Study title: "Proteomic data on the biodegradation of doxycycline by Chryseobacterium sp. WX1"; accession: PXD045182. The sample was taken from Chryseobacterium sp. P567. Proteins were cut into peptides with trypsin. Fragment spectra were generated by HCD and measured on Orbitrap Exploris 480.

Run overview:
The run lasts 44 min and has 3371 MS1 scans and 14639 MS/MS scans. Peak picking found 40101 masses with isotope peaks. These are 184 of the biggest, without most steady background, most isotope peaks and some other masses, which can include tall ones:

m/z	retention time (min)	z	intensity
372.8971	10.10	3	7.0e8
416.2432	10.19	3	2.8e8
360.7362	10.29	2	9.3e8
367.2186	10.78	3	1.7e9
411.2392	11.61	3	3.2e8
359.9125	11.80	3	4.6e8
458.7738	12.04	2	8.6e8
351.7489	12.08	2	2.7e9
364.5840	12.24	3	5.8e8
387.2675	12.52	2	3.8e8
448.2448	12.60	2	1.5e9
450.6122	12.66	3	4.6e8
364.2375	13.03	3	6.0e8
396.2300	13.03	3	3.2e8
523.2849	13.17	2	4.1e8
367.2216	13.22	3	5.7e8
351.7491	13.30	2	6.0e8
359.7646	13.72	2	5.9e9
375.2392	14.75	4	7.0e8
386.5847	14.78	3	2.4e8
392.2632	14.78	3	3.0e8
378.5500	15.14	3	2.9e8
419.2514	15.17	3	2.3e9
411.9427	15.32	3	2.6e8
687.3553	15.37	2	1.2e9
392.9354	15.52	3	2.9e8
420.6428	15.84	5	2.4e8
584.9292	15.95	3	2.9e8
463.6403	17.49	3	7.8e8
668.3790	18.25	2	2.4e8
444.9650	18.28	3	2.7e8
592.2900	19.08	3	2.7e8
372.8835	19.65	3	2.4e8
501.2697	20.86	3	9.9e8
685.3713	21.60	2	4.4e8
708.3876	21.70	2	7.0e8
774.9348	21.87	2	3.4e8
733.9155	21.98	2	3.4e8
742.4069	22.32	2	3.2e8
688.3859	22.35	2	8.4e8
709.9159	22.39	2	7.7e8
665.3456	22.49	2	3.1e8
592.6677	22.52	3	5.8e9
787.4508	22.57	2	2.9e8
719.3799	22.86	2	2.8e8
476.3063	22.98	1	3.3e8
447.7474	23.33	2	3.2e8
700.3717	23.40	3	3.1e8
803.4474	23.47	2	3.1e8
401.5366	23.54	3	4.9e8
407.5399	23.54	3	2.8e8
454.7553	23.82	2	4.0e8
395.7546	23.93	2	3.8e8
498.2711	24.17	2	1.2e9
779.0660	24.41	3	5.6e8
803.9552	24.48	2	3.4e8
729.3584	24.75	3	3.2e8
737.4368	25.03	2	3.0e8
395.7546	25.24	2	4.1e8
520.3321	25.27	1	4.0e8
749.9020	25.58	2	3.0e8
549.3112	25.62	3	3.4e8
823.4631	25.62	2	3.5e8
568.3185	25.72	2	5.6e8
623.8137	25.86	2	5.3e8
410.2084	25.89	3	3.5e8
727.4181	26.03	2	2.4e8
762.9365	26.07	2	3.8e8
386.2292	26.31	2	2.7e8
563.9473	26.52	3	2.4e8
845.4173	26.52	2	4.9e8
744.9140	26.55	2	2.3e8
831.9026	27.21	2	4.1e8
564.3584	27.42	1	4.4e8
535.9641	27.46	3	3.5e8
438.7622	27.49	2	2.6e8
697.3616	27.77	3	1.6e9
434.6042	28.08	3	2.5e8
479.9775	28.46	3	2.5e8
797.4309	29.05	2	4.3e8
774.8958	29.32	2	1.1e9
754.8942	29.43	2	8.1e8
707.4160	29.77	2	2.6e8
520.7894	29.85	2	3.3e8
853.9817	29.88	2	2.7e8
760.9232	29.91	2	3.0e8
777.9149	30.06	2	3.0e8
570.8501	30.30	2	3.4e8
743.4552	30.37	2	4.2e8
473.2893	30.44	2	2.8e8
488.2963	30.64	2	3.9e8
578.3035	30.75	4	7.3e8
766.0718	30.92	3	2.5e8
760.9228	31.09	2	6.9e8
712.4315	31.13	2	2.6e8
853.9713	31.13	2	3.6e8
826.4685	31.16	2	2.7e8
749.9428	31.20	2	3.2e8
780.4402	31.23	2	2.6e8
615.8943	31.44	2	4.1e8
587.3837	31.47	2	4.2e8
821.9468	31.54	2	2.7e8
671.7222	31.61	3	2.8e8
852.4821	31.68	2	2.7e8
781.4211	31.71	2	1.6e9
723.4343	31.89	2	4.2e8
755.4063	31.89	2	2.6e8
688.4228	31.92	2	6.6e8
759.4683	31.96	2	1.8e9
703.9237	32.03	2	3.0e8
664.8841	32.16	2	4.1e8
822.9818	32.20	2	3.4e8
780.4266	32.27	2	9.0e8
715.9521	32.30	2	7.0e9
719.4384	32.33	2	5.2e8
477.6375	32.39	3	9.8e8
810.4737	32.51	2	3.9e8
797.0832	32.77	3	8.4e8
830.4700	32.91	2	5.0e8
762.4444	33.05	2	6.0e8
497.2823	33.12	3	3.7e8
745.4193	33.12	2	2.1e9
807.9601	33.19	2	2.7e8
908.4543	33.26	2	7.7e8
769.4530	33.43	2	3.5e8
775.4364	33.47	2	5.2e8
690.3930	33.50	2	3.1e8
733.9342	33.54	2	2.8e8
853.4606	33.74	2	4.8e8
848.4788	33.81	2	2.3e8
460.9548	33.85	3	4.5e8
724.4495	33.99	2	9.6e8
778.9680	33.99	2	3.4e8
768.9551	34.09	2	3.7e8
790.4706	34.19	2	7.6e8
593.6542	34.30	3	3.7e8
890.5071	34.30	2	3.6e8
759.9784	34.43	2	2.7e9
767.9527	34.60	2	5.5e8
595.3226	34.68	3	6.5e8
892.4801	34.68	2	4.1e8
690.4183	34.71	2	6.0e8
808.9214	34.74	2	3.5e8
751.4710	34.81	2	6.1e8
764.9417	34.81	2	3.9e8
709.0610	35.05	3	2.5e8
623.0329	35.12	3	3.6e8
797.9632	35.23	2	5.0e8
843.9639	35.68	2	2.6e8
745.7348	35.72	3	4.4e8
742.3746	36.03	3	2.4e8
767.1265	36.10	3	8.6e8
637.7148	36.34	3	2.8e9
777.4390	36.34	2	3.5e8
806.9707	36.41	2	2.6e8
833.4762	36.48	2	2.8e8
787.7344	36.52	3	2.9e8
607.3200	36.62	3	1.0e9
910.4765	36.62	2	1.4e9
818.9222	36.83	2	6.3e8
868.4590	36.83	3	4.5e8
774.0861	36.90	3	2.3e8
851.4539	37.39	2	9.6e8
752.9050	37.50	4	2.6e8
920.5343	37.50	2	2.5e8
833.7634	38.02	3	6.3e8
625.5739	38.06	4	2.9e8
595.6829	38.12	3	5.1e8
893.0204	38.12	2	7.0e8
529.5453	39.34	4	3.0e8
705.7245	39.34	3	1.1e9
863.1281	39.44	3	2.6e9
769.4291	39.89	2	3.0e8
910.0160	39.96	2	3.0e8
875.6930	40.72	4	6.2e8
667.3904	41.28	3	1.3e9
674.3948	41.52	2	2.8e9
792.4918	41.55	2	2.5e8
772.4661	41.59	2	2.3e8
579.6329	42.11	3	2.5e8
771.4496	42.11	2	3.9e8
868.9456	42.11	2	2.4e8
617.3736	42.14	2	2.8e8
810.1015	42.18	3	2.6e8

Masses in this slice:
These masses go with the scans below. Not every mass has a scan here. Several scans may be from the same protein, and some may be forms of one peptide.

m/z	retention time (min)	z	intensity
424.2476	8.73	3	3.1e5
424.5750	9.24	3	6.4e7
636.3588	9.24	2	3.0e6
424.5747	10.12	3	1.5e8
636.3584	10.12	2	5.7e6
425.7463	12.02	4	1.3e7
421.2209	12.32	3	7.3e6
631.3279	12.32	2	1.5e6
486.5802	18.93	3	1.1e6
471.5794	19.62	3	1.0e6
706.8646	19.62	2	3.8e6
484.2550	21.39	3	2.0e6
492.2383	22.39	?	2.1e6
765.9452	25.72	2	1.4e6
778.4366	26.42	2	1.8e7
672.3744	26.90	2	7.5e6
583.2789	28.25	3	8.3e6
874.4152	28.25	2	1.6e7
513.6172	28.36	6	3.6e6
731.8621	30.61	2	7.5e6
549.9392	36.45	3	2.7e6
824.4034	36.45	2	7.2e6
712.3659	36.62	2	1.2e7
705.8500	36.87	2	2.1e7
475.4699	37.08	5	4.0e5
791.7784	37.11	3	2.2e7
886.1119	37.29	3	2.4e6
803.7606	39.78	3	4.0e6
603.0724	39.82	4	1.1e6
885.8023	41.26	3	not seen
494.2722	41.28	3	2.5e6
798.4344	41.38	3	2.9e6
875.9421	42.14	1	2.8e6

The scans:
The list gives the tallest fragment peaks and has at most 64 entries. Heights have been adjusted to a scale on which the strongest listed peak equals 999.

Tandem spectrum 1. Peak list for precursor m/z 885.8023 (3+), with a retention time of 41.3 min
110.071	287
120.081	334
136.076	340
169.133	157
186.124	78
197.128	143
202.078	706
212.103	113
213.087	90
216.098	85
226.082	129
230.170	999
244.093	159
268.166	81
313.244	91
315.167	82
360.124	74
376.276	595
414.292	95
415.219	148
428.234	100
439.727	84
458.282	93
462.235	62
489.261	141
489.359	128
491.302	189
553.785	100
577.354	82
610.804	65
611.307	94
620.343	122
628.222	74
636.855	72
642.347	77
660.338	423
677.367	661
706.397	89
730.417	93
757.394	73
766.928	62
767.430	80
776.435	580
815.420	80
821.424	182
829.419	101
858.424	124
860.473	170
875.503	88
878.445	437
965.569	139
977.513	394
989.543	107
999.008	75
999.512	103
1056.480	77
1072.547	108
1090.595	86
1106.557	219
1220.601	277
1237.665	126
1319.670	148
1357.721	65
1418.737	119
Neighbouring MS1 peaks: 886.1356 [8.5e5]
Interpretation: (+229.16)-AIYEDGVENVVFTNVVGEDK(+229.16), 99%
Peak labels:
Imm-F: 120.081
Imm-Y: 136.076
int TN: 216.098
int EN-18: 226.082
whole tag: 230.170
int EN: 244.093
int TNV: 315.167
y1: 376.276
b2: 414.292
int VFTN: 462.235
y2: 491.302
b3: 577.354
y3: 620.343
y4-17: 660.338
y4: 677.367
b4: 706.397
y5: 776.435
b5: 821.424
y6: 875.503
b6: 878.445
b7: 977.513
y7: 989.543
y8: 1090.595
b8: 1106.557
b9: 1220.601
y9: 1237.665
b10: 1319.670
b11: 1418.737

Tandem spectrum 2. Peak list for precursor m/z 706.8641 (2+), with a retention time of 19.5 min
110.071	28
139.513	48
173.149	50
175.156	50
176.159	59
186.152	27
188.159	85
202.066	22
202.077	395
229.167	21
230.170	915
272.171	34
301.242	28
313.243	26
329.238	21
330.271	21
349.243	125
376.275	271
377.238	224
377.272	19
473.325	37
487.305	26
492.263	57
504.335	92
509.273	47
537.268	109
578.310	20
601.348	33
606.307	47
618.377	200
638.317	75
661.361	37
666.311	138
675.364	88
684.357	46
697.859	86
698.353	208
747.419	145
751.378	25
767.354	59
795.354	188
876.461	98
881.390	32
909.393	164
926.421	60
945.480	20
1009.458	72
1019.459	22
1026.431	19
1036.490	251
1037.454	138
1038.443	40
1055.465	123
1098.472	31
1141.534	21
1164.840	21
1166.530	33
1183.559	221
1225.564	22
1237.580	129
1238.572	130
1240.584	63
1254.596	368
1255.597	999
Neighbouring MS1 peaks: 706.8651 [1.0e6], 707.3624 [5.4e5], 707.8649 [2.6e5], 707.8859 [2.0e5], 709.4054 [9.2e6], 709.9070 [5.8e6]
Interpretation: (+229.16)-FC(+57.02)EENQK(+229.16), 99%
Peak labels:
whole tag: 230.170
a1: 349.243
y1: 376.275
b1: 377.238
y2-17: 487.305
y2: 504.335
a2: 509.273
b2: 537.268
y3-17: 601.348
y3: 618.377
a3: 638.317
b3: 666.311
p-18(2+): 697.859
p-17(2+): 698.353
y4: 747.419
a4: 767.354
b4: 795.354
y5: 876.461
b5: 909.393
a6: 1009.458
y6: 1036.490
b6: 1037.454

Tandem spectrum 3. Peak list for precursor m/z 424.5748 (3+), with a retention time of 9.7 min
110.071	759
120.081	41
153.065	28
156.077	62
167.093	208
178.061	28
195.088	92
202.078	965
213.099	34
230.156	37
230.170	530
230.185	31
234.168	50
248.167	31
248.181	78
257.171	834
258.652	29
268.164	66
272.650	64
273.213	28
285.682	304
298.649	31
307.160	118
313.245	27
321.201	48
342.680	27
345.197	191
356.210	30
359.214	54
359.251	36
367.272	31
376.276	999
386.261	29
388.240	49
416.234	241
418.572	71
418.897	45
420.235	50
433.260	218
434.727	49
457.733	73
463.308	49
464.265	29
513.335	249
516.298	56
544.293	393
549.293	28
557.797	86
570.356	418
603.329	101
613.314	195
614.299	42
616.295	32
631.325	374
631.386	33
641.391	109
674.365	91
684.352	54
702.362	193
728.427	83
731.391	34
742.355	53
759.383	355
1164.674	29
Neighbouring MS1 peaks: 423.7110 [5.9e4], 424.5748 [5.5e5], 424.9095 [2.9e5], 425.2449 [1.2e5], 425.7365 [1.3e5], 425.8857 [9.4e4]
Interpretation: (+229.16)-N(+0.98)AQSAGHK(+229.16), 99%
Peak labels:
Imm-H: 110.071
int GH-28: 167.093
int GH: 195.088
whole tag: 230.170
y2(2+): 257.171
y3(2+): 285.682
y4(2+): 321.201
b1: 345.197
y1-17: 359.251
y1: 376.276
a2: 388.240
b2: 416.234
p-18(3+): 418.572
p-17(3+): 418.897
y6-17(2+): 420.235
y7(2+): 464.265
y2: 513.335
a3: 516.298
b3: 544.293
y3: 570.356
a4: 603.329
b4-18: 613.314
b4-17: 614.299
b4: 631.325
y4: 641.391
a5: 674.365
b5-18: 684.352
b5: 702.362
y5: 728.427
a6: 731.391
b6-17: 742.355
b6: 759.383

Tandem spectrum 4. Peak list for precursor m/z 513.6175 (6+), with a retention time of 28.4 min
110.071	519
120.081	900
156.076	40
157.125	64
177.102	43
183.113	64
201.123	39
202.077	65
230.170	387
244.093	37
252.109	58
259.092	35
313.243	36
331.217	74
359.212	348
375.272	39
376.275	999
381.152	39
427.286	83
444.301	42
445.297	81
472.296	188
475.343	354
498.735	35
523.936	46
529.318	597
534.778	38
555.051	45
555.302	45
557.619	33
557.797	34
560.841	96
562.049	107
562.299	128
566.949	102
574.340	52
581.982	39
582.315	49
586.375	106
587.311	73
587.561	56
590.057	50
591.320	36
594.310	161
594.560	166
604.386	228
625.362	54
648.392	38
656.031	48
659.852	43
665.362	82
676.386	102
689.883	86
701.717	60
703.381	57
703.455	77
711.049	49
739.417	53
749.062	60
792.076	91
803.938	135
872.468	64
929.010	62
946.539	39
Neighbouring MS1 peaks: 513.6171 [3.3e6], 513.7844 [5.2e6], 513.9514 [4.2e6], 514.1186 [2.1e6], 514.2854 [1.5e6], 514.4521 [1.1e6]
Interpretation: (+229.16)-ELGFSK(+229.16)EEVEHLHHNEVEVK(+229.16), 99%
Peak labels:
Imm-H: 110.071
Imm-F: 120.081
whole tag: 230.170
int NE: 244.093
int HN: 252.109
int EE: 259.092
a1: 331.217
b1: 359.212
y1: 376.275
int HNE: 381.152
int SK(+229.16)-18: 427.286
a2: 444.301
int SK(+229.16): 445.297
b2: 472.296
y2: 475.343
b3: 529.318
b6(2+): 560.841
int SK(+229.16)E: 574.340
b11(3+): 581.982
b11(3+)+i: 582.315
y3-18: 586.375
y3: 604.386
b7(2+): 625.362
a4: 648.392
b13(3+): 665.362
b4: 676.386
b8(2+): 689.883
int SK(+229.16)EE: 703.381
y4: 703.455
b14(3+): 711.049
b9(2+): 739.417
b15(3+): 749.062
b16(3+): 792.076
b10(2+): 803.938
b11(2+): 872.468
b12(2+): 929.010
y6: 946.539

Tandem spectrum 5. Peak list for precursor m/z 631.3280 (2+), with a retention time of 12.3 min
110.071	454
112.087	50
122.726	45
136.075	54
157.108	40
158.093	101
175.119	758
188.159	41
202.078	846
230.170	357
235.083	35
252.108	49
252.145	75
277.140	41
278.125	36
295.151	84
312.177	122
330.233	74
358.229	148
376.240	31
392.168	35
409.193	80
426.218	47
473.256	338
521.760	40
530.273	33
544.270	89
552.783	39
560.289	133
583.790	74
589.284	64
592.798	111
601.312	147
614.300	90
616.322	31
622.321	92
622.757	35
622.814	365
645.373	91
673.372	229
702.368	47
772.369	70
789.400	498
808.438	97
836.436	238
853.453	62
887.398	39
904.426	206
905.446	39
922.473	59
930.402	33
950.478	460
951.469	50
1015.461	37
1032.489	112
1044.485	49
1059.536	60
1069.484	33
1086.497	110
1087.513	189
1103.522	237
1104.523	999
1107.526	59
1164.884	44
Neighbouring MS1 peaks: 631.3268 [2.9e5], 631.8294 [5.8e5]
Interpretation: (+229.16)-QDSLYNHR, 99%
Peak labels:
Imm-H: 110.071
Imm-R-17: 112.087
Imm-Y: 136.075
y1-18: 157.108
y1-17: 158.093
y1: 175.119
whole tag: 230.170
int NH: 252.108
y2: 312.177
a1: 330.233
b1: 358.229
y3-17: 409.193
y3: 426.218
b2: 473.256
b7(2+): 544.270
b3: 560.289
y4: 589.284
p-18(2+): 622.321
p-17(2+): 622.814
a4: 645.373
b4: 673.372
y5: 702.368
y6-17: 772.369
y6: 789.400
a5: 808.438
b5: 836.436
y7-17: 887.398
y7: 904.426
b6: 950.478

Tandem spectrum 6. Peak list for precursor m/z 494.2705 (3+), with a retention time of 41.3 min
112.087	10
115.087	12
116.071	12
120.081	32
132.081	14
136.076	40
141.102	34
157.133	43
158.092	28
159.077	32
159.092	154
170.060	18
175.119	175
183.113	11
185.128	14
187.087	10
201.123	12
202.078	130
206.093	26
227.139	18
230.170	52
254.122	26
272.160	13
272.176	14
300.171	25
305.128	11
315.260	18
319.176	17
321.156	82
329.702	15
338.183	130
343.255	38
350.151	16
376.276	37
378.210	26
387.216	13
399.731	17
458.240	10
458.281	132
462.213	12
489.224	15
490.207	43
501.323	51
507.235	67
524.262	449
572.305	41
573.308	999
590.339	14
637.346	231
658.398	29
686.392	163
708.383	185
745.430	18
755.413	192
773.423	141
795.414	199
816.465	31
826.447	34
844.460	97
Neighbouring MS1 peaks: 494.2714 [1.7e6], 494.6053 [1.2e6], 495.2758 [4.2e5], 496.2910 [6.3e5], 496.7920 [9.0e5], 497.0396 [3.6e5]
Interpretation: (+229.16)-LDDISAIWYR, 99%
Peak labels:
Imm-R-17: 112.087
Imm-Y: 136.076
int AI-28: 157.133
y1-17: 158.092
int SA: 159.077
Imm-W: 159.092
y1: 175.119
int IS-18: 183.113
int AI: 185.128
int IS: 201.123
whole tag: 230.170
y3-17(2+): 254.122
int ISA: 272.160
int IW-28: 272.176
int IW: 300.171
a1: 315.260
y4(2+): 319.176
y2-17: 321.156
y2: 338.183
b1: 343.255
int WY: 350.151
int SAIW: 458.240
b2: 458.281
y3-17: 507.235
y3: 524.262
b3: 573.308
y4: 637.346
a4: 658.398
b4: 686.392
y5: 708.383
a5: 745.430
b5-18: 755.413
b5: 773.423
y6: 795.414
a6: 816.465
b6-18: 826.447
b6: 844.460

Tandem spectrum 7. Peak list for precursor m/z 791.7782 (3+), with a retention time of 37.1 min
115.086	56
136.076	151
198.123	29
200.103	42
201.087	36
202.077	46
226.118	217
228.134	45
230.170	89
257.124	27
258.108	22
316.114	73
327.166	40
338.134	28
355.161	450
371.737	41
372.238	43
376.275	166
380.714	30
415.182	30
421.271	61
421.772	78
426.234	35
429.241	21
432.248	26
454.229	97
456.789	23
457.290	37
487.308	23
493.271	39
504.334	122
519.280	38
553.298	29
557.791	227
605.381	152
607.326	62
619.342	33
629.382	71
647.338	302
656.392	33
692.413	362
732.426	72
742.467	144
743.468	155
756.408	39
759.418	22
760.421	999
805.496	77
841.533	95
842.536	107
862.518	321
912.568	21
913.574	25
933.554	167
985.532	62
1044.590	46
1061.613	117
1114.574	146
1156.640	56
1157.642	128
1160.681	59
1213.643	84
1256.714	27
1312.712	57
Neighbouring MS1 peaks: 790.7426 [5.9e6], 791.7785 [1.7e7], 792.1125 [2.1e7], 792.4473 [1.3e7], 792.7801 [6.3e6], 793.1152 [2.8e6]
Interpretation: (+229.16)-AMSQLPQEVVQAGISTQK(+229.16), 99%
Peak labels:
int PQ-28: 198.123
int QA: 200.103
int PQ: 226.118
int VQ: 228.134
whole tag: 230.170
int QAG: 257.124
int QE: 258.108
int PQE: 355.161
y1: 376.275
int SQLP: 426.234
b2: 432.248
int PQEV: 454.229
y2-17: 487.308
y2: 504.334
b3: 519.280
int PQEVV: 553.298
y3: 605.381
a4: 619.342
b4: 647.338
y4: 692.413
a5: 732.426
b5: 760.421
y5: 805.496
y6: 862.518
y7: 933.554
b7: 985.532
y8-17: 1044.590
y8: 1061.613
b8: 1114.574
y9: 1160.681
b9: 1213.643
b10: 1312.712

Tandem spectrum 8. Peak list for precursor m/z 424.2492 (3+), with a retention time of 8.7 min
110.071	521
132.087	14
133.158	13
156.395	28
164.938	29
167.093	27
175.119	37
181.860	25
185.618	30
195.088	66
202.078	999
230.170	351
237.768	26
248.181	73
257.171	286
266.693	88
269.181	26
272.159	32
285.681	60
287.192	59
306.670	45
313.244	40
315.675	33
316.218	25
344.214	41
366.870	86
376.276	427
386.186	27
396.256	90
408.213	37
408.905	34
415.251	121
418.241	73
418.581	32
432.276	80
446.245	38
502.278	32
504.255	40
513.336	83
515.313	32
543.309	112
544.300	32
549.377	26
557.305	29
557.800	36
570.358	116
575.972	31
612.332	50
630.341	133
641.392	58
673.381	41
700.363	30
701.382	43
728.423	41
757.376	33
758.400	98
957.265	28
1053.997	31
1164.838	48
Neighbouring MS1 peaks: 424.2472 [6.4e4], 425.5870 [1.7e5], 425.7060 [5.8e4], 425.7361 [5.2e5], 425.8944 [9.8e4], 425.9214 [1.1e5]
Against scan 3, the neutral mass is about 0.98 Da lighter. The peaks in common include that scan's y1, y2, y2(2+), y3, y3(2+), y4 and y5. Shifted by that mass: scan 3's b1 to 344.214, b2 to 415.251, b3 to 543.309, b4 to 630.341, b5 to 701.382.
Interpretation: (+229.16)-NAQSAGHK(+229.16), 90%
Peak labels:
Imm-H: 110.071
int GH-28: 167.093
int GH: 195.088
whole tag: 230.170
y2(2+): 257.171
y3(2+): 285.681
a1: 316.218
b1: 344.214
y1: 376.276
b2: 415.251
p-18(3+): 418.241
y2: 513.336
a3: 515.313
b3: 543.309
y3: 570.358
b4-18: 612.332
b4: 630.341
y4: 641.392
a5: 673.381
b5: 701.382
y5: 728.423
b6: 758.400

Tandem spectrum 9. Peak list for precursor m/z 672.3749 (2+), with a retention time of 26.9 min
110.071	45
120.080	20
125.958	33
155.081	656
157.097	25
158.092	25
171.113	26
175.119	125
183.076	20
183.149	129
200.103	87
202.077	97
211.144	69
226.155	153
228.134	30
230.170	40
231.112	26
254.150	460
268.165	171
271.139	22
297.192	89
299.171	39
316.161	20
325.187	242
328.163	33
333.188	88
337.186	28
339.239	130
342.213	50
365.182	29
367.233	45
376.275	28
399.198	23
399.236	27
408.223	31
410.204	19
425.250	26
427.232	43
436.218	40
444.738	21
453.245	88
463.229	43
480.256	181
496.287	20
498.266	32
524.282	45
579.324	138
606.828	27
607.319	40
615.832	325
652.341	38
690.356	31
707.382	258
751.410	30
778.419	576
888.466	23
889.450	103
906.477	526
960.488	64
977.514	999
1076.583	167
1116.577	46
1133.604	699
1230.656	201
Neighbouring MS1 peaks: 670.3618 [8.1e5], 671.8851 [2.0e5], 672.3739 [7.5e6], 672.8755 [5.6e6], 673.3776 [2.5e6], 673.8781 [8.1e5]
Interpretation: IPGVAQAQVFGTR, 99%
Peak labels:
Imm-F: 120.080
int PG: 155.081
int GV: 157.097
y1-17: 158.092
int VA: 171.113
y1: 175.119
a2: 183.149
int AQ: 200.103
b2: 211.144
int QV: 228.134
int PGV: 254.150
b3: 268.165
int AQA: 271.139
int VAQ: 299.171
y3-17: 316.161
int PGVA: 325.187
int QAQ: 328.163
y3: 333.188
a4: 339.239
b4: 367.233
int AQAQ: 399.198
int QAQV: 427.232
y8-18(2+): 444.738
int PGVAQ: 453.245
y4-17: 463.229
y4: 480.256
int PGVAQA: 524.282
y5: 579.324
y12-18(2+): 606.828
y12-17(2+): 607.319
y12(2+): 615.832
y6-17: 690.356
y6: 707.382
y7: 778.419
y8-18: 888.466
y8-17: 889.450
y8: 906.477
y9-17: 960.488
y9: 977.514
y10: 1076.583
y11-17: 1116.577
y11: 1133.604
y12: 1230.656

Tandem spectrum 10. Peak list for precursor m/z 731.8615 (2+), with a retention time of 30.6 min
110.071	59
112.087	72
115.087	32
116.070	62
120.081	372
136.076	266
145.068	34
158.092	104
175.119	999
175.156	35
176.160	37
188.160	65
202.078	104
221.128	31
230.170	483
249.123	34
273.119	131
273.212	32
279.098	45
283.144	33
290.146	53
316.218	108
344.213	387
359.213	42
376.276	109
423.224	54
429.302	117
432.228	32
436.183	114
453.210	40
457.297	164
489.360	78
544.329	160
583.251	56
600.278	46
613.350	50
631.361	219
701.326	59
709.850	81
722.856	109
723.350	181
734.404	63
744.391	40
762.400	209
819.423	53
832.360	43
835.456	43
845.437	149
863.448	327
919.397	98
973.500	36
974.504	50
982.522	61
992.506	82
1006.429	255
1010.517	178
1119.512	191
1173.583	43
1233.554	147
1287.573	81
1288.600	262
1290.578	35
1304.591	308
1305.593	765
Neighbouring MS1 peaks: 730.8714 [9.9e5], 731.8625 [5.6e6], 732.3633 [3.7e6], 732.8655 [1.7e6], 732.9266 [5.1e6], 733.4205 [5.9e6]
Interpretation: (+229.16)-NLSSMTFYDR, 99%
Peak labels:
Imm-R-17: 112.087
Imm-F: 120.081
Imm-Y: 136.076
y1-17: 158.092
y1: 175.119
int TF-28: 221.128
whole tag: 230.170
int TF: 249.123
y2-17: 273.119
int YD: 279.098
y2: 290.146
a1: 316.218
b1: 344.213
a2: 429.302
y3-17: 436.183
y3: 453.210
b2: 457.297
b3: 544.329
y4-17: 583.251
y4: 600.278
b4-18: 613.350
b4: 631.361
y5: 701.326
p-18(2+): 722.856
p-17(2+): 723.350
a5: 734.404
b5-18: 744.391
b5: 762.400
y6: 832.360
a6: 835.456
b6-18: 845.437
b6: 863.448
y7: 919.397
a7: 982.522
b7-18: 992.506
y8: 1006.429
b7: 1010.517
y9: 1119.512
b8: 1173.583
b9: 1288.600

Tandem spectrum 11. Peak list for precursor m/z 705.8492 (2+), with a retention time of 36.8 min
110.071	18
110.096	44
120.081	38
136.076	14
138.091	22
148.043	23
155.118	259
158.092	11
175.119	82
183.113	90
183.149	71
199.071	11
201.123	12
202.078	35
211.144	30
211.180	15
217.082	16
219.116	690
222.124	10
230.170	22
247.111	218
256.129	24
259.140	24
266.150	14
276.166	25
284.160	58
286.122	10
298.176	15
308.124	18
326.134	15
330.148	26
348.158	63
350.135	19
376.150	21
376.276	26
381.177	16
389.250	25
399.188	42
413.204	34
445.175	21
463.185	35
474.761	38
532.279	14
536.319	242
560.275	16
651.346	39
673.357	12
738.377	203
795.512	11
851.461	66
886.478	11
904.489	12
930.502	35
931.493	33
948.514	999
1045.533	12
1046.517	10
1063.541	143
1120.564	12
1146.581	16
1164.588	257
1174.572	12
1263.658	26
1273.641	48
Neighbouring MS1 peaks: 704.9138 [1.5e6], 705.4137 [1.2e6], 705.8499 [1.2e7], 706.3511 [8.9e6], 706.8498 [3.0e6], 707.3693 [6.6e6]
Interpretation: M(+15.99)VTDPISDFLTR, 99%
Peak labels:
Imm-F: 120.081
y1-17: 158.092
y1: 175.119
b2-64: 183.113
int PI-28: 183.149
int TD-18: 199.071
int VT: 201.123
int PI: 211.144
int TD: 217.082
a2: 219.116
b2: 247.111
y2-17: 259.140
y2: 276.166
b3-64: 284.160
int PIS: 298.176
b3-18: 330.148
b3: 348.158
int SDF: 350.135
y3: 389.250
b4-64: 399.188
int VTDP: 413.204
b4-18: 445.175
b4: 463.185
y8(2+): 474.761
y9(2+): 532.279
y4: 536.319
int PISDF: 560.275
y5: 651.346
int PISDFL: 673.357
y6: 738.377
y7: 851.461
y8-18: 930.502
y8-17: 931.493
y8: 948.514
y9-18: 1045.533
y9-17: 1046.517
y9: 1063.541
y10-18: 1146.581
y10: 1164.588
y11: 1263.658

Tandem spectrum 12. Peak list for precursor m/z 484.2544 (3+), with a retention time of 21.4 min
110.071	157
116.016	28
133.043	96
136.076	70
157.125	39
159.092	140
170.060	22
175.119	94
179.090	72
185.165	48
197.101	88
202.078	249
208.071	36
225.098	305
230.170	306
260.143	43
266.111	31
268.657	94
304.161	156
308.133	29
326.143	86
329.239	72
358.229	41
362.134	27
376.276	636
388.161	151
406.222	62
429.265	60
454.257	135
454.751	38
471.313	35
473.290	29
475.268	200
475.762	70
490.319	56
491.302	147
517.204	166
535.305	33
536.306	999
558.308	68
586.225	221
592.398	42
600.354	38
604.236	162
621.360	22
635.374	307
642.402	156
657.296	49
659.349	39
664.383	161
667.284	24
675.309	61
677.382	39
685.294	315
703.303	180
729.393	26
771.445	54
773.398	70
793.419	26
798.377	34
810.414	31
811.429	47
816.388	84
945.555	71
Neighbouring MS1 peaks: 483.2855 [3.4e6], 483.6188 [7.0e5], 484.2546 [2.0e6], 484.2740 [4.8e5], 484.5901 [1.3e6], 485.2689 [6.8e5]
Interpretation: SHYESVLVC(+57.02)K(+229.16), 99%
Peak labels:
Imm-H: 110.071
Imm-C(cam): 133.043
Imm-Y: 136.076
a2: 197.101
b2: 225.098
whole tag: 230.170
y2-17(2+): 260.143
y2(2+): 268.657
y1: 376.276
b3: 388.161
b4: 517.204
y2: 536.306
b5-18: 586.225
b5: 604.236
y3: 635.374
a6: 675.309
b6-18: 685.294
b6: 703.303
b7-18: 798.377
b7: 816.388

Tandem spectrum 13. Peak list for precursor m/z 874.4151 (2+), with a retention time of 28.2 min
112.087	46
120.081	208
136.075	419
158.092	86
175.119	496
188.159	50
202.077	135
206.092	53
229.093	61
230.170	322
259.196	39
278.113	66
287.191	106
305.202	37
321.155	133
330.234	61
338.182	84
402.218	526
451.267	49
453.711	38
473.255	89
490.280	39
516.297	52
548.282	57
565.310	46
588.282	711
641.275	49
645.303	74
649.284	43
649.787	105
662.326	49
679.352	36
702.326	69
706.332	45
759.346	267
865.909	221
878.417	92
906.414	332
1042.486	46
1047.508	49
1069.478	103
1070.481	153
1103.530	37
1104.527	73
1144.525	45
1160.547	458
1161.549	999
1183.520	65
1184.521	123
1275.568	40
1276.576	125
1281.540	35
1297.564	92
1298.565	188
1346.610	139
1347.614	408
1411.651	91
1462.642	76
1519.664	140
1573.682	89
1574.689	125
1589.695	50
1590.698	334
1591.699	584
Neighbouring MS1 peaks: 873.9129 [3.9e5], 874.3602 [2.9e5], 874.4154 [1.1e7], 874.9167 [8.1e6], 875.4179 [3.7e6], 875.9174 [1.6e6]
Interpretation: (+229.16)-GDADGGGFYNNLYR, 99%
Peak labels:
Imm-R-17: 112.087
Imm-F: 120.081
Imm-Y: 136.075
y1-17: 158.092
y1: 175.119
int NN: 229.093
whole tag: 230.170
a1: 259.196
int YN: 278.113
b1: 287.191
y2-17: 321.155
y2: 338.182
b2: 402.218
y3: 451.267
b3: 473.255
y4-17: 548.282
y4: 565.310
b4: 588.282
b5: 645.303
y5-17: 662.326
y5: 679.352
b6: 702.326
b7: 759.346
p-17(2+): 865.909
a8: 878.417
b8: 906.414
b9: 1069.478
y9: 1103.530
y10: 1160.547
b10: 1183.520
y11: 1275.568
b11: 1297.564
y12: 1346.610

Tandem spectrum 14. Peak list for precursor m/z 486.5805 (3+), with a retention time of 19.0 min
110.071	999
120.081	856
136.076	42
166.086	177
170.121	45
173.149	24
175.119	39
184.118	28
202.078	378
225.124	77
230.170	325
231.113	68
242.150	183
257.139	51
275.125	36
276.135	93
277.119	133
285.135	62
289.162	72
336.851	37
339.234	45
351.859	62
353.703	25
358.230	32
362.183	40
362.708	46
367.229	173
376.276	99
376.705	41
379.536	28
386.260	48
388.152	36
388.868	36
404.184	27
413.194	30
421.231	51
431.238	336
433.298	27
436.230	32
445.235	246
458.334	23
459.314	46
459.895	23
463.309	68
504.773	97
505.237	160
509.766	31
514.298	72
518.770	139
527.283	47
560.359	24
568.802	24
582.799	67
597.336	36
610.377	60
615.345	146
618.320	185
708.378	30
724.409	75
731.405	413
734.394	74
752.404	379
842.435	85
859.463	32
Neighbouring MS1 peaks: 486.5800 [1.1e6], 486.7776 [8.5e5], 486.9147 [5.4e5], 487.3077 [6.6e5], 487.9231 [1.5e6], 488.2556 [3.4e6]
Interpretation: (+229.16)-HFTHHFQQF, 99%
Peak labels:
Imm-H: 110.071
Imm-F: 120.081
y1: 166.086
b1(2+): 184.118
whole tag: 230.170
int HF-28: 257.139
int HH: 275.125
y2-18: 276.135
y2-17: 277.119
int HF: 285.135
a1: 339.234
b1: 367.229
b4(2+): 376.705
int HFQ: 413.194
b5-18(2+): 436.230
b5(2+): 445.235
b6-18(2+): 509.766
b2: 514.298
b6(2+): 518.770
b7(2+): 582.799
b3-18: 597.336
b3: 615.345
a4: 724.409
b4-18: 734.394
b4: 752.404

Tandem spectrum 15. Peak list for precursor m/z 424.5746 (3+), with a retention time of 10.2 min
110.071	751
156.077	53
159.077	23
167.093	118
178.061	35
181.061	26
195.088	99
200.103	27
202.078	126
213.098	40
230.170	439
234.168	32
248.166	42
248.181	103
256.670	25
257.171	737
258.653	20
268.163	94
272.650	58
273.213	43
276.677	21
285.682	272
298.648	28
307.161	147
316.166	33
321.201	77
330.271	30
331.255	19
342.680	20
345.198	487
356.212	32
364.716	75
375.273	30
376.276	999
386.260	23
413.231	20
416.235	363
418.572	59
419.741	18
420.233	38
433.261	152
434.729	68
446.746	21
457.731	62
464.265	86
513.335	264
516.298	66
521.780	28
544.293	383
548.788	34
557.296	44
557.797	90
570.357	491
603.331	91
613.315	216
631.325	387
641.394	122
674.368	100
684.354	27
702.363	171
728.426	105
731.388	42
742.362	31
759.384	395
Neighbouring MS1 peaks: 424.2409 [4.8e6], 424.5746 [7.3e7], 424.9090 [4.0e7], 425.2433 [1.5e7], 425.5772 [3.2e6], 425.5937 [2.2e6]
The same precursor as scan 3. The peaks in common include that scan's y2, y2(2+), y3, y3(2+), y4, y4(2+), y5 and y7(2+).
Interpretation: (+229.16)-N(+0.98)AQSAGHK(+229.16), 99%
Peak labels:
Imm-H: 110.071
int SA: 159.077
int GH-28: 167.093
int GH: 195.088
int AQ: 200.103
whole tag: 230.170
y2(2+): 257.171
y3(2+): 285.682
y4(2+): 321.201
b1: 345.198
y5(2+): 364.716
y1: 376.276
b2: 416.235
p-18(3+): 418.572
y6-18(2+): 419.741
y6-17(2+): 420.233
y7(2+): 464.265
y2: 513.335
a3: 516.298
b3: 544.293
y3: 570.357
a4: 603.331
b4-18: 613.315
b4: 631.325
y4: 641.394
a5: 674.368
b5-18: 684.354
b5: 702.363
y5: 728.426
a6: 731.388
b6-17: 742.362
b6: 759.384

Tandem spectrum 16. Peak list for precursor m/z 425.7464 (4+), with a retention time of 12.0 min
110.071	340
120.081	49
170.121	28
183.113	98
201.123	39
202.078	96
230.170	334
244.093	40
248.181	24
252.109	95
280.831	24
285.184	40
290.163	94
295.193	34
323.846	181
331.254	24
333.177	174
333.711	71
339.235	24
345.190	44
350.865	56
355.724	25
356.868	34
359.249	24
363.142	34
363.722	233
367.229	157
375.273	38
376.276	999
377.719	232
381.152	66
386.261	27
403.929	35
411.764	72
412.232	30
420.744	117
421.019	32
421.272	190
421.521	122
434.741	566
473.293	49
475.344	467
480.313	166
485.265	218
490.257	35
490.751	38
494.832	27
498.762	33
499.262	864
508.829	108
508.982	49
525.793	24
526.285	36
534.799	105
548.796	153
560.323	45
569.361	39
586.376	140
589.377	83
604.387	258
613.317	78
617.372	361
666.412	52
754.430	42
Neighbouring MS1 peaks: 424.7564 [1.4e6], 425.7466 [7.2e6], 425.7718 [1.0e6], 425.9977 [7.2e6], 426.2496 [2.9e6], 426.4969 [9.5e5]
Compared with scan 4, the neutral mass is about 1376.70 Da lighter. The peaks in common include that scan's y1, y2 and y3. Moved by the same mass, divided by the ion's charge: that scan's b15(3+) to 290.163 (b5(3+) here), b16(3+) to 333.177 (b6(3+) here).
Interpretation: (+229.16)-HLHHNEVEVK(+229.16), 99%
Peak labels:
Imm-H: 110.071
whole tag: 230.170
int NE: 244.093
int HN: 252.109
b5(3+): 290.163
b6(3+): 333.177
a1: 339.235
y1-17: 359.249
int HNE-18: 363.142
b1: 367.229
y1: 376.276
b4(2+): 377.719
int HNE: 381.152
b5(2+): 434.741
y2: 475.344
b2: 480.313
b6-18(2+): 490.257
b6-17(2+): 490.751
b6(2+): 499.262
b7(2+): 548.796
y3-18: 586.376
a3: 589.377
y3: 604.387
b8(2+): 613.317
b3: 617.372
b4: 754.430

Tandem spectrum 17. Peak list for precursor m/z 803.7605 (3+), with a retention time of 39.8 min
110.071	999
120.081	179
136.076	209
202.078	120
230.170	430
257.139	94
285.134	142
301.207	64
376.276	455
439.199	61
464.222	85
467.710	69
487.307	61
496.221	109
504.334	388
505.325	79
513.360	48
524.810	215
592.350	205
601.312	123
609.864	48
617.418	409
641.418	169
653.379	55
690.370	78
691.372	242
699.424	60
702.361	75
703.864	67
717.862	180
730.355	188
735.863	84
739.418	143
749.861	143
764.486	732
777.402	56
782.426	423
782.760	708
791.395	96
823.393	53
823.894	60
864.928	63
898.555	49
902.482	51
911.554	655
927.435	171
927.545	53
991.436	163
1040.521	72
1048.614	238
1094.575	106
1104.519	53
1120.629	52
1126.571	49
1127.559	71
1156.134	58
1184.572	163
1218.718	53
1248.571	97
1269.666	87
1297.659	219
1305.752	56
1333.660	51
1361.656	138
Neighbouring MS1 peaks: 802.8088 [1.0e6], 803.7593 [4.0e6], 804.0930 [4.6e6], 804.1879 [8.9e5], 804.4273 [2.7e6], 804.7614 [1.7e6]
Interpretation: (+229.16)-AGGGEEM(+15.99)GGLSGLHFFLQK(+229.16), 99%
Peak labels:
Imm-H: 110.071
Imm-F: 120.081
whole tag: 230.170
int HF-28: 257.139
int HF: 285.134
b1: 301.207
y1: 376.276
y2-17: 487.307
y2: 504.334
y6(2+): 524.810
b5: 601.312
y8(2+): 609.864
y3: 617.418
y9(2+): 653.379
a6: 702.361
b6: 730.355
b14(2+): 749.861
y4: 764.486
p-64(3+): 782.426
p-64(3+)+i: 782.760
b15(2+): 823.393
b15(2+)+i: 823.894
y5: 911.554
b9-64: 927.435
b9: 991.436
b10-64: 1040.521
y6: 1048.614
b10: 1104.519
b11-64: 1127.559
b12-64: 1184.572
y8: 1218.718
b12: 1248.571
b13-64: 1297.659
y9: 1305.752
a13: 1333.660
b13: 1361.656

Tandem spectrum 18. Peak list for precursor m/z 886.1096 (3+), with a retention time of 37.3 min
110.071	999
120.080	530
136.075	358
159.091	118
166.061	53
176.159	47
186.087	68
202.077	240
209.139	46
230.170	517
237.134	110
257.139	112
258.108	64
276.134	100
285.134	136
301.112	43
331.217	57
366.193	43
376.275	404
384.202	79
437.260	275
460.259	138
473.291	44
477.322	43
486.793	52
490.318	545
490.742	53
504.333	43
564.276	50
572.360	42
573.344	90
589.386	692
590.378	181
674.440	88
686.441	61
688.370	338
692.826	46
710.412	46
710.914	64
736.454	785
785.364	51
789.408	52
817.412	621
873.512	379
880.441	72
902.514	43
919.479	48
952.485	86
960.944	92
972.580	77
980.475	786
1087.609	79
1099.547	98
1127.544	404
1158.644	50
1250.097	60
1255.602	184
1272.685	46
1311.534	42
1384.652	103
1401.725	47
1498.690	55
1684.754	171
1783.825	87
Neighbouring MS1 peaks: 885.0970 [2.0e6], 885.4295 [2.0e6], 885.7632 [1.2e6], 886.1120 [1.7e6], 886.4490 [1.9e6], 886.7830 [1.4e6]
Interpretation: (+229.16)-TELDEYFQQ(+0.98)NADVHFVNK(+229.16), 85%
Peak labels:
Imm-H: 110.071
Imm-F: 120.080
Imm-Y: 136.075
int NA: 186.087
int VH-28: 209.139
whole tag: 230.170
int VH: 237.134
int HF-28: 257.139
int QQ(+0.98): 258.108
int FQ: 276.134
int HF: 285.134
int NAD: 301.112
b1: 331.217
y1: 376.275
int VHF: 384.202
y5(2+): 437.260
b2: 460.259
y2-17: 473.291
y6(2+): 486.793
y2: 490.318
y3-17: 572.360
b3: 573.344
y3: 589.386
b4: 688.370
y4: 736.454
b5: 817.412
y5: 873.512
p-17(3+): 880.441
a6: 952.485
b14(2+): 960.944
y6: 972.580
b6: 980.475
y7: 1087.609
a7: 1099.547
b7: 1127.544
y8: 1158.644
b8: 1255.602
y9: 1272.685
b9: 1384.652
y10: 1401.725
b10: 1498.690
b12: 1684.754
b13: 1783.825

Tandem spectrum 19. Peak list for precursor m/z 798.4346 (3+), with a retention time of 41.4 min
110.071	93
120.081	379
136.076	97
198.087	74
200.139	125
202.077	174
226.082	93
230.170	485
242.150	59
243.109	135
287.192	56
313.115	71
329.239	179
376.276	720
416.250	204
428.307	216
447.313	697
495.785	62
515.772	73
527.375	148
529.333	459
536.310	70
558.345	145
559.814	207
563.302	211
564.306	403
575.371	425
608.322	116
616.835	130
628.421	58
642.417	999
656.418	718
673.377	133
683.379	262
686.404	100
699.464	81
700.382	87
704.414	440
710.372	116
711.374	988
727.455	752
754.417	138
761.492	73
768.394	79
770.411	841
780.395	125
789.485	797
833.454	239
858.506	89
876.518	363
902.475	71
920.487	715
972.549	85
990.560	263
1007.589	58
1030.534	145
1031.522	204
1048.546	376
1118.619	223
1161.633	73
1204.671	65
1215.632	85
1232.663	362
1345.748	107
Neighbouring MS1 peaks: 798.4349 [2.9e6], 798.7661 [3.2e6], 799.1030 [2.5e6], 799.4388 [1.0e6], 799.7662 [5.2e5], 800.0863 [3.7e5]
Interpretation: (+229.16)-WLLFSNQNIQSEEQAK(+229.16), 99%
Peak labels:
Imm-F: 120.081
whole tag: 230.170
int IQ: 242.150
int NQ: 243.109
y1: 376.276
b1: 416.250
y2: 447.313
y7-18(2+): 515.772
b2: 529.333
y3-17: 558.345
y3: 575.371
b3: 642.417
y4-18: 686.404
y4: 704.414
a4: 761.492
b4: 789.485
y5: 833.454
b5-18: 858.506
b5: 876.518
y6-18: 902.475
y6: 920.487
b6-18: 972.549
b6: 990.560
y7-18: 1030.534
y7-17: 1031.522
y7: 1048.546
b7: 1118.619
y8: 1161.633
a8: 1204.671
b8-17: 1215.632
b8: 1232.663
b9: 1345.748

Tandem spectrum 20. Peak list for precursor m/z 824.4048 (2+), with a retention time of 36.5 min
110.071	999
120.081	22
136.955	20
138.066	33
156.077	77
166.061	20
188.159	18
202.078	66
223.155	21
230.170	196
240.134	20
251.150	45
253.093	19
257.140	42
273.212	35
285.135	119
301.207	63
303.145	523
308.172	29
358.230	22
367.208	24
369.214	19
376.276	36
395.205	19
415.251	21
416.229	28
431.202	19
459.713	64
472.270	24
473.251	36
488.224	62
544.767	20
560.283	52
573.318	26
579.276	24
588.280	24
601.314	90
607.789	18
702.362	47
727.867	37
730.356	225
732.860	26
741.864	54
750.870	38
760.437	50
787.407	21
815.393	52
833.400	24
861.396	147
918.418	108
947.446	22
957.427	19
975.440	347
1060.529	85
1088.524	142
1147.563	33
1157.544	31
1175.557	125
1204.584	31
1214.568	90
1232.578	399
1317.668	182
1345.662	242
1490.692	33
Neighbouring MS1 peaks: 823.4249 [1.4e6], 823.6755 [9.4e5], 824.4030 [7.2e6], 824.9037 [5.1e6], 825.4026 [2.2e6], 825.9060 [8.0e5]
Against scan 17, this peptide measures about 761.46 Da lighter. The peaks in common include scan 17's b1, b5 and b6.
Interpretation: (+229.16)-AGGGEEMGGLSGLHF, 99%
Peak labels:
Imm-H: 110.071
Imm-F: 120.081
int LH-28: 223.155
whole tag: 230.170
int LH: 251.150
a1: 273.212
y2-18: 285.135
b1: 301.207
y2: 303.145
int GLH: 308.172
b2: 358.230
int SGLH: 395.205
b3: 415.251
y3: 416.229
b4: 472.270
y4: 473.251
y5: 560.283
a5: 573.318
b5: 601.314
a6: 702.362
b6: 730.356
b14-18(2+): 732.860
b14(2+): 741.864
y8: 787.407
p-18(2+): 815.393
a7: 833.400
b7: 861.396
b8: 918.418
a9: 947.446
b9-18: 957.427
b9: 975.440
a10: 1060.529
b10: 1088.524
a11: 1147.563
b11-18: 1157.544
b11: 1175.557
a12: 1204.584
b12-18: 1214.568
b12: 1232.578
a13: 1317.668
b13: 1345.662

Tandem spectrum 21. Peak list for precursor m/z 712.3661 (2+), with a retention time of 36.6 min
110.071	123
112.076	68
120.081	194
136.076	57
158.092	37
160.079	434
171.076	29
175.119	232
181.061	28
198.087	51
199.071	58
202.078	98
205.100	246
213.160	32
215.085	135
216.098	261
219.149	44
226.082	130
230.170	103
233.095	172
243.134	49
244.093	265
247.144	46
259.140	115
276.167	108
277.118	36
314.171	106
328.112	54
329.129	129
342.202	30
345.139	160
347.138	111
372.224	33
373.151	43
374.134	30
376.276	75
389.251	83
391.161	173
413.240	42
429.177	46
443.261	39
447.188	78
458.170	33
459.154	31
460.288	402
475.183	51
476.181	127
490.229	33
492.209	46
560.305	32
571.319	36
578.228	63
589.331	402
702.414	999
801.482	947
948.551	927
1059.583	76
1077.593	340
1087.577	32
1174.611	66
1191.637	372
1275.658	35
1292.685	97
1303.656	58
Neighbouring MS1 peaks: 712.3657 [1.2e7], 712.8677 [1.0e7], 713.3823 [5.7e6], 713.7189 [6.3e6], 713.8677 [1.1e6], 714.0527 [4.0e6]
Interpretation: MTNEFVLEAITR, 99%
Peak labels:
Imm-F: 120.081
y1-17: 158.092
y1: 175.119
int TN-18: 198.087
a2: 205.100
int VL: 213.160
b2-18: 215.085
int TN: 216.098
int FV-28: 219.149
int NE-18: 226.082
b2: 233.095
int LE: 243.134
int NE: 244.093
int FV: 247.144
y2-17: 259.140
y2: 276.167
int EF: 277.118
int LEA: 314.171
b3-18: 329.129
int VLE: 342.202
int TNE: 345.139
b3: 347.138
y3-17: 372.224
int NEF-18: 373.151
y3: 389.251
int NEF: 391.161
int VLEA: 413.240
y4-17: 443.261
b4-18: 458.170
b4-17: 459.154
y4: 460.288
b4: 476.181
int NEFV: 490.229
int TNEF: 492.209
y5-18: 571.319
y5: 589.331
y6: 702.414
y7: 801.482
y8: 948.551
y9-18: 1059.583
y9: 1077.593
y10-17: 1174.611
y10: 1191.637
y11-17: 1275.658
y11: 1292.685

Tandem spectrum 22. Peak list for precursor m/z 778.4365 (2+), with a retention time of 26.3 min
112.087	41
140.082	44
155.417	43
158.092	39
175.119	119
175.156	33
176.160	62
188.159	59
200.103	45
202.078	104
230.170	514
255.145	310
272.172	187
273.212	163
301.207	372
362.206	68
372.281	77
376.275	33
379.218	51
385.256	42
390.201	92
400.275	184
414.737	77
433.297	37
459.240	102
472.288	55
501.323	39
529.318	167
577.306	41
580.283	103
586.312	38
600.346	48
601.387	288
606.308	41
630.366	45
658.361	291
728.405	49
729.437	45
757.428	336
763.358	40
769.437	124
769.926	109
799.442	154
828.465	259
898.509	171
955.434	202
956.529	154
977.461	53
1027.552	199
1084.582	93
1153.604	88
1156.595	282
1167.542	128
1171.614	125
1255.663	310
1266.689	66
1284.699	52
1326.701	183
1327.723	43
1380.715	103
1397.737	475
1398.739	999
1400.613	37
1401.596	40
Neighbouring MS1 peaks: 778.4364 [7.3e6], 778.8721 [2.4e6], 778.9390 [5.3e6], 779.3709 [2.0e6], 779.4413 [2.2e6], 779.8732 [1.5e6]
Interpretation: (+229.16)-AVEEVAQQSLPR, 99%
Peak labels:
Imm-R-17: 112.087
y1-17: 158.092
y1: 175.119
int AQ: 200.103
whole tag: 230.170
y2-17: 255.145
y2: 272.172
a1: 273.212
b1: 301.207
a2: 372.281
y3: 385.256
b2: 400.275
y4: 472.288
a3: 501.323
b3: 529.318
y5: 600.346
a4: 630.366
b4: 658.361
y6: 728.405
a5: 729.437
b5: 757.428
p-18(2+): 769.437
p-17(2+): 769.926
y7: 799.442
b6: 828.465
y8: 898.509
b7: 956.529
y9: 1027.552
b8: 1084.582
b9-18: 1153.604
y10: 1156.595
b9: 1171.614
y11: 1255.663
b10-18: 1266.689
b10: 1284.699

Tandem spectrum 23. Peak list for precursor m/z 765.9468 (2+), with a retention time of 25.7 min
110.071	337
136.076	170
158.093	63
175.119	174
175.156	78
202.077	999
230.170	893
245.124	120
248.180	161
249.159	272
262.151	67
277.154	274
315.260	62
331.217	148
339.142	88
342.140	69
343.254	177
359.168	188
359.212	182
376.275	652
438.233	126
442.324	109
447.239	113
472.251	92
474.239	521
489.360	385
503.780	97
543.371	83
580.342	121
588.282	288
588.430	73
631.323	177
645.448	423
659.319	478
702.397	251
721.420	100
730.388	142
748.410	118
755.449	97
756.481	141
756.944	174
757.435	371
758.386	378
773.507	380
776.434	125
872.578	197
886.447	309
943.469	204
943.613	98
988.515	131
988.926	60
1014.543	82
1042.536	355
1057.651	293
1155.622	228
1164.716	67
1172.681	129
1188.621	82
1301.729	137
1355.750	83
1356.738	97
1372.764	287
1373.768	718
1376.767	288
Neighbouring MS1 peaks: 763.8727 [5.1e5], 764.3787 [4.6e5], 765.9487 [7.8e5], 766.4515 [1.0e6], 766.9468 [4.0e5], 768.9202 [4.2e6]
Interpretation: (+229.16)-EDNAVQGVIK(+229.16), 99%
Peak labels:
whole tag: 230.170
a1: 331.217
b1: 359.212
y1: 376.275
b2: 474.239
y2: 489.360
b3: 588.282
y3: 588.430
a4: 631.323
y4: 645.448
b4: 659.319
a5: 730.388
y5-17: 756.481
p-18(2+): 756.944
p-17(2+): 757.435
b5: 758.386
y5: 773.507
y6: 872.578
b6: 886.447
b7: 943.469
y7: 943.613
a8: 1014.543
b8: 1042.536
y8: 1057.651
b9: 1155.622
y9: 1172.681

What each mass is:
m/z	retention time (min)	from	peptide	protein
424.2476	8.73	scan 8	(+229.16)-NAQSAGHK(+229.16)	rpsH
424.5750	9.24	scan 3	(+229.16)-N(+0.98)AQSAGHK(+229.16)	rpsH
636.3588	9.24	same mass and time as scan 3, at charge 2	(+229.16)-N(+0.98)AQSAGHK(+229.16)	rpsH
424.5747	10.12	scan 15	(+229.16)-N(+0.98)AQSAGHK(+229.16)	rpsH
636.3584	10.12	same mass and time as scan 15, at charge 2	(+229.16)-N(+0.98)AQSAGHK(+229.16)	rpsH
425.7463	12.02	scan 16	(+229.16)-HLHHNEVEVK(+229.16)	Trigger factor (A0A411DK03)
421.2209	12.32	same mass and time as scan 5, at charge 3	(+229.16)-QDSLYNHR	paaZ
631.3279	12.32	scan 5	(+229.16)-QDSLYNHR	paaZ
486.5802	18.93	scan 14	(+229.16)-HFTHHFQQF	paaZ
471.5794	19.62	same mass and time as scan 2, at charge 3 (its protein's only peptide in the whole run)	(+229.16)-FC(+57.02)EENQK(+229.16)	Pyridoxal-phosphate dependent enzyme (A0A411DJI8) (rests on one peptide)
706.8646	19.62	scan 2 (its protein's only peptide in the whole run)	(+229.16)-FC(+57.02)EENQK(+229.16)	Pyridoxal-phosphate dependent enzyme (A0A411DJI8) (rests on one peptide)
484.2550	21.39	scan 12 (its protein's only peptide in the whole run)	SHYESVLVC(+57.02)K(+229.16)	Polyphosphate kinase 2 family protein (A0A411DJS9) (rests on one peptide)
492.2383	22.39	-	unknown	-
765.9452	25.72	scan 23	(+229.16)-EDNAVQGVIK(+229.16)	rpsH
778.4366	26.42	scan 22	(+229.16)-AVEEVAQQSLPR	Efflux RND transporter permease subunit (A0A411DK92)
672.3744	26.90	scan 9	IPGVAQAQVFGTR	Efflux RND transporter permease subunit (A0A411DK92)
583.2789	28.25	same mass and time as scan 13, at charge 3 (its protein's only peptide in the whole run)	(+229.16)-GDADGGGFYNNLYR	RagB/SusD family nutrient uptake outer membrane protein (A0A411DLF7) (rests on one peptide)
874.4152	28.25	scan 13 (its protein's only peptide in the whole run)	(+229.16)-GDADGGGFYNNLYR	RagB/SusD family nutrient uptake outer membrane protein (A0A411DLF7) (rests on one peptide)
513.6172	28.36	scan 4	(+229.16)-ELGFSK(+229.16)EEVEHLHHNEVEVK(+229.16)	Trigger factor (A0A411DK03)
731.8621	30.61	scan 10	(+229.16)-NLSSMTFYDR	paaZ
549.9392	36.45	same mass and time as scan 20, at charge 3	(+229.16)-AGGGEEMGGLSGLHF	paaZ
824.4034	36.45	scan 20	(+229.16)-AGGGEEMGGLSGLHF	paaZ
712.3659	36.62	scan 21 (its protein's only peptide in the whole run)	MTNEFVLEAITR	nuoC (rests on one peptide)
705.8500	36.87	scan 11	M(+15.99)VTDPISDFLTR	rpsH
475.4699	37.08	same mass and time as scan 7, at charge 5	(+229.16)-AMSQLPQEVVQAGISTQK(+229.16)	Efflux RND transporter permease subunit (A0A411DK92)
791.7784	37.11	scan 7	(+229.16)-AMSQLPQEVVQAGISTQK(+229.16)	Efflux RND transporter permease subunit (A0A411DK92)
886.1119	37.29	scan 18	(+229.16)-TELDEYFQQ(+0.98)NADVHFVNK(+229.16)	Trigger factor (A0A411DK03)
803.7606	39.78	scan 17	(+229.16)-AGGGEEM(+15.99)GGLSGLHFFLQK(+229.16)	paaZ
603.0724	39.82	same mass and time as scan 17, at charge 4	(+229.16)-AGGGEEM(+15.99)GGLSGLHFFLQK(+229.16)	paaZ
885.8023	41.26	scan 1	(+229.16)-AIYEDGVENVVFTNVVGEDK(+229.16)	MvdD family ATP-grasp ribosomal peptide maturase (A0A411DIW1)
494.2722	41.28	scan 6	(+229.16)-LDDISAIWYR	MvdD family ATP-grasp ribosomal peptide maturase (A0A411DIW1)
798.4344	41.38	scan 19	(+229.16)-WLLFSNQNIQSEEQAK(+229.16)	Trigger factor (A0A411DK03)
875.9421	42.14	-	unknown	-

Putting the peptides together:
- Scans 1 and 6: 2 peptides of MvdD family ATP-grasp ribosomal peptide maturase (EU348_03705, A0A411DIW1, Chryseobacterium indologenes). These scans cover residues 66-75 and 173-192 of its 334 residues.
- Scans 3, 8, 11, 15 and 23: 3 peptides of Small ribosomal subunit protein uS8 (rpsH, A0A1Z3W7J0, Chryseobacterium indologenes). These scans cover residues 1-12, 15-22 and 51-60 of its 132 residues.
- Scans 4, 16, 18 and 19: 4 peptides of Trigger factor (EU348_05580, A0A411DK03, Chryseobacterium indologenes). These scans cover residues 225-244, 282-299 and 320-335 of its 444 residues.
- Scans 5, 10, 14, 17 and 20: 5 peptides of Phenylacetic acid degradation bifunctional protein PaaZ (paaZ, A0A411DSJ9, Chryseobacterium indologenes). These scans cover residues 55-64, 481-499, 742-749 and 820-828 of its 831 residues.
- Scans 7, 9 and 22: 3 peptides of Efflux RND transporter permease subunit (EU348_06050, A0A411DK92, Chryseobacterium indologenes). These scans cover residues 114-131, 170-182 and 845-856 of its 1060 residues.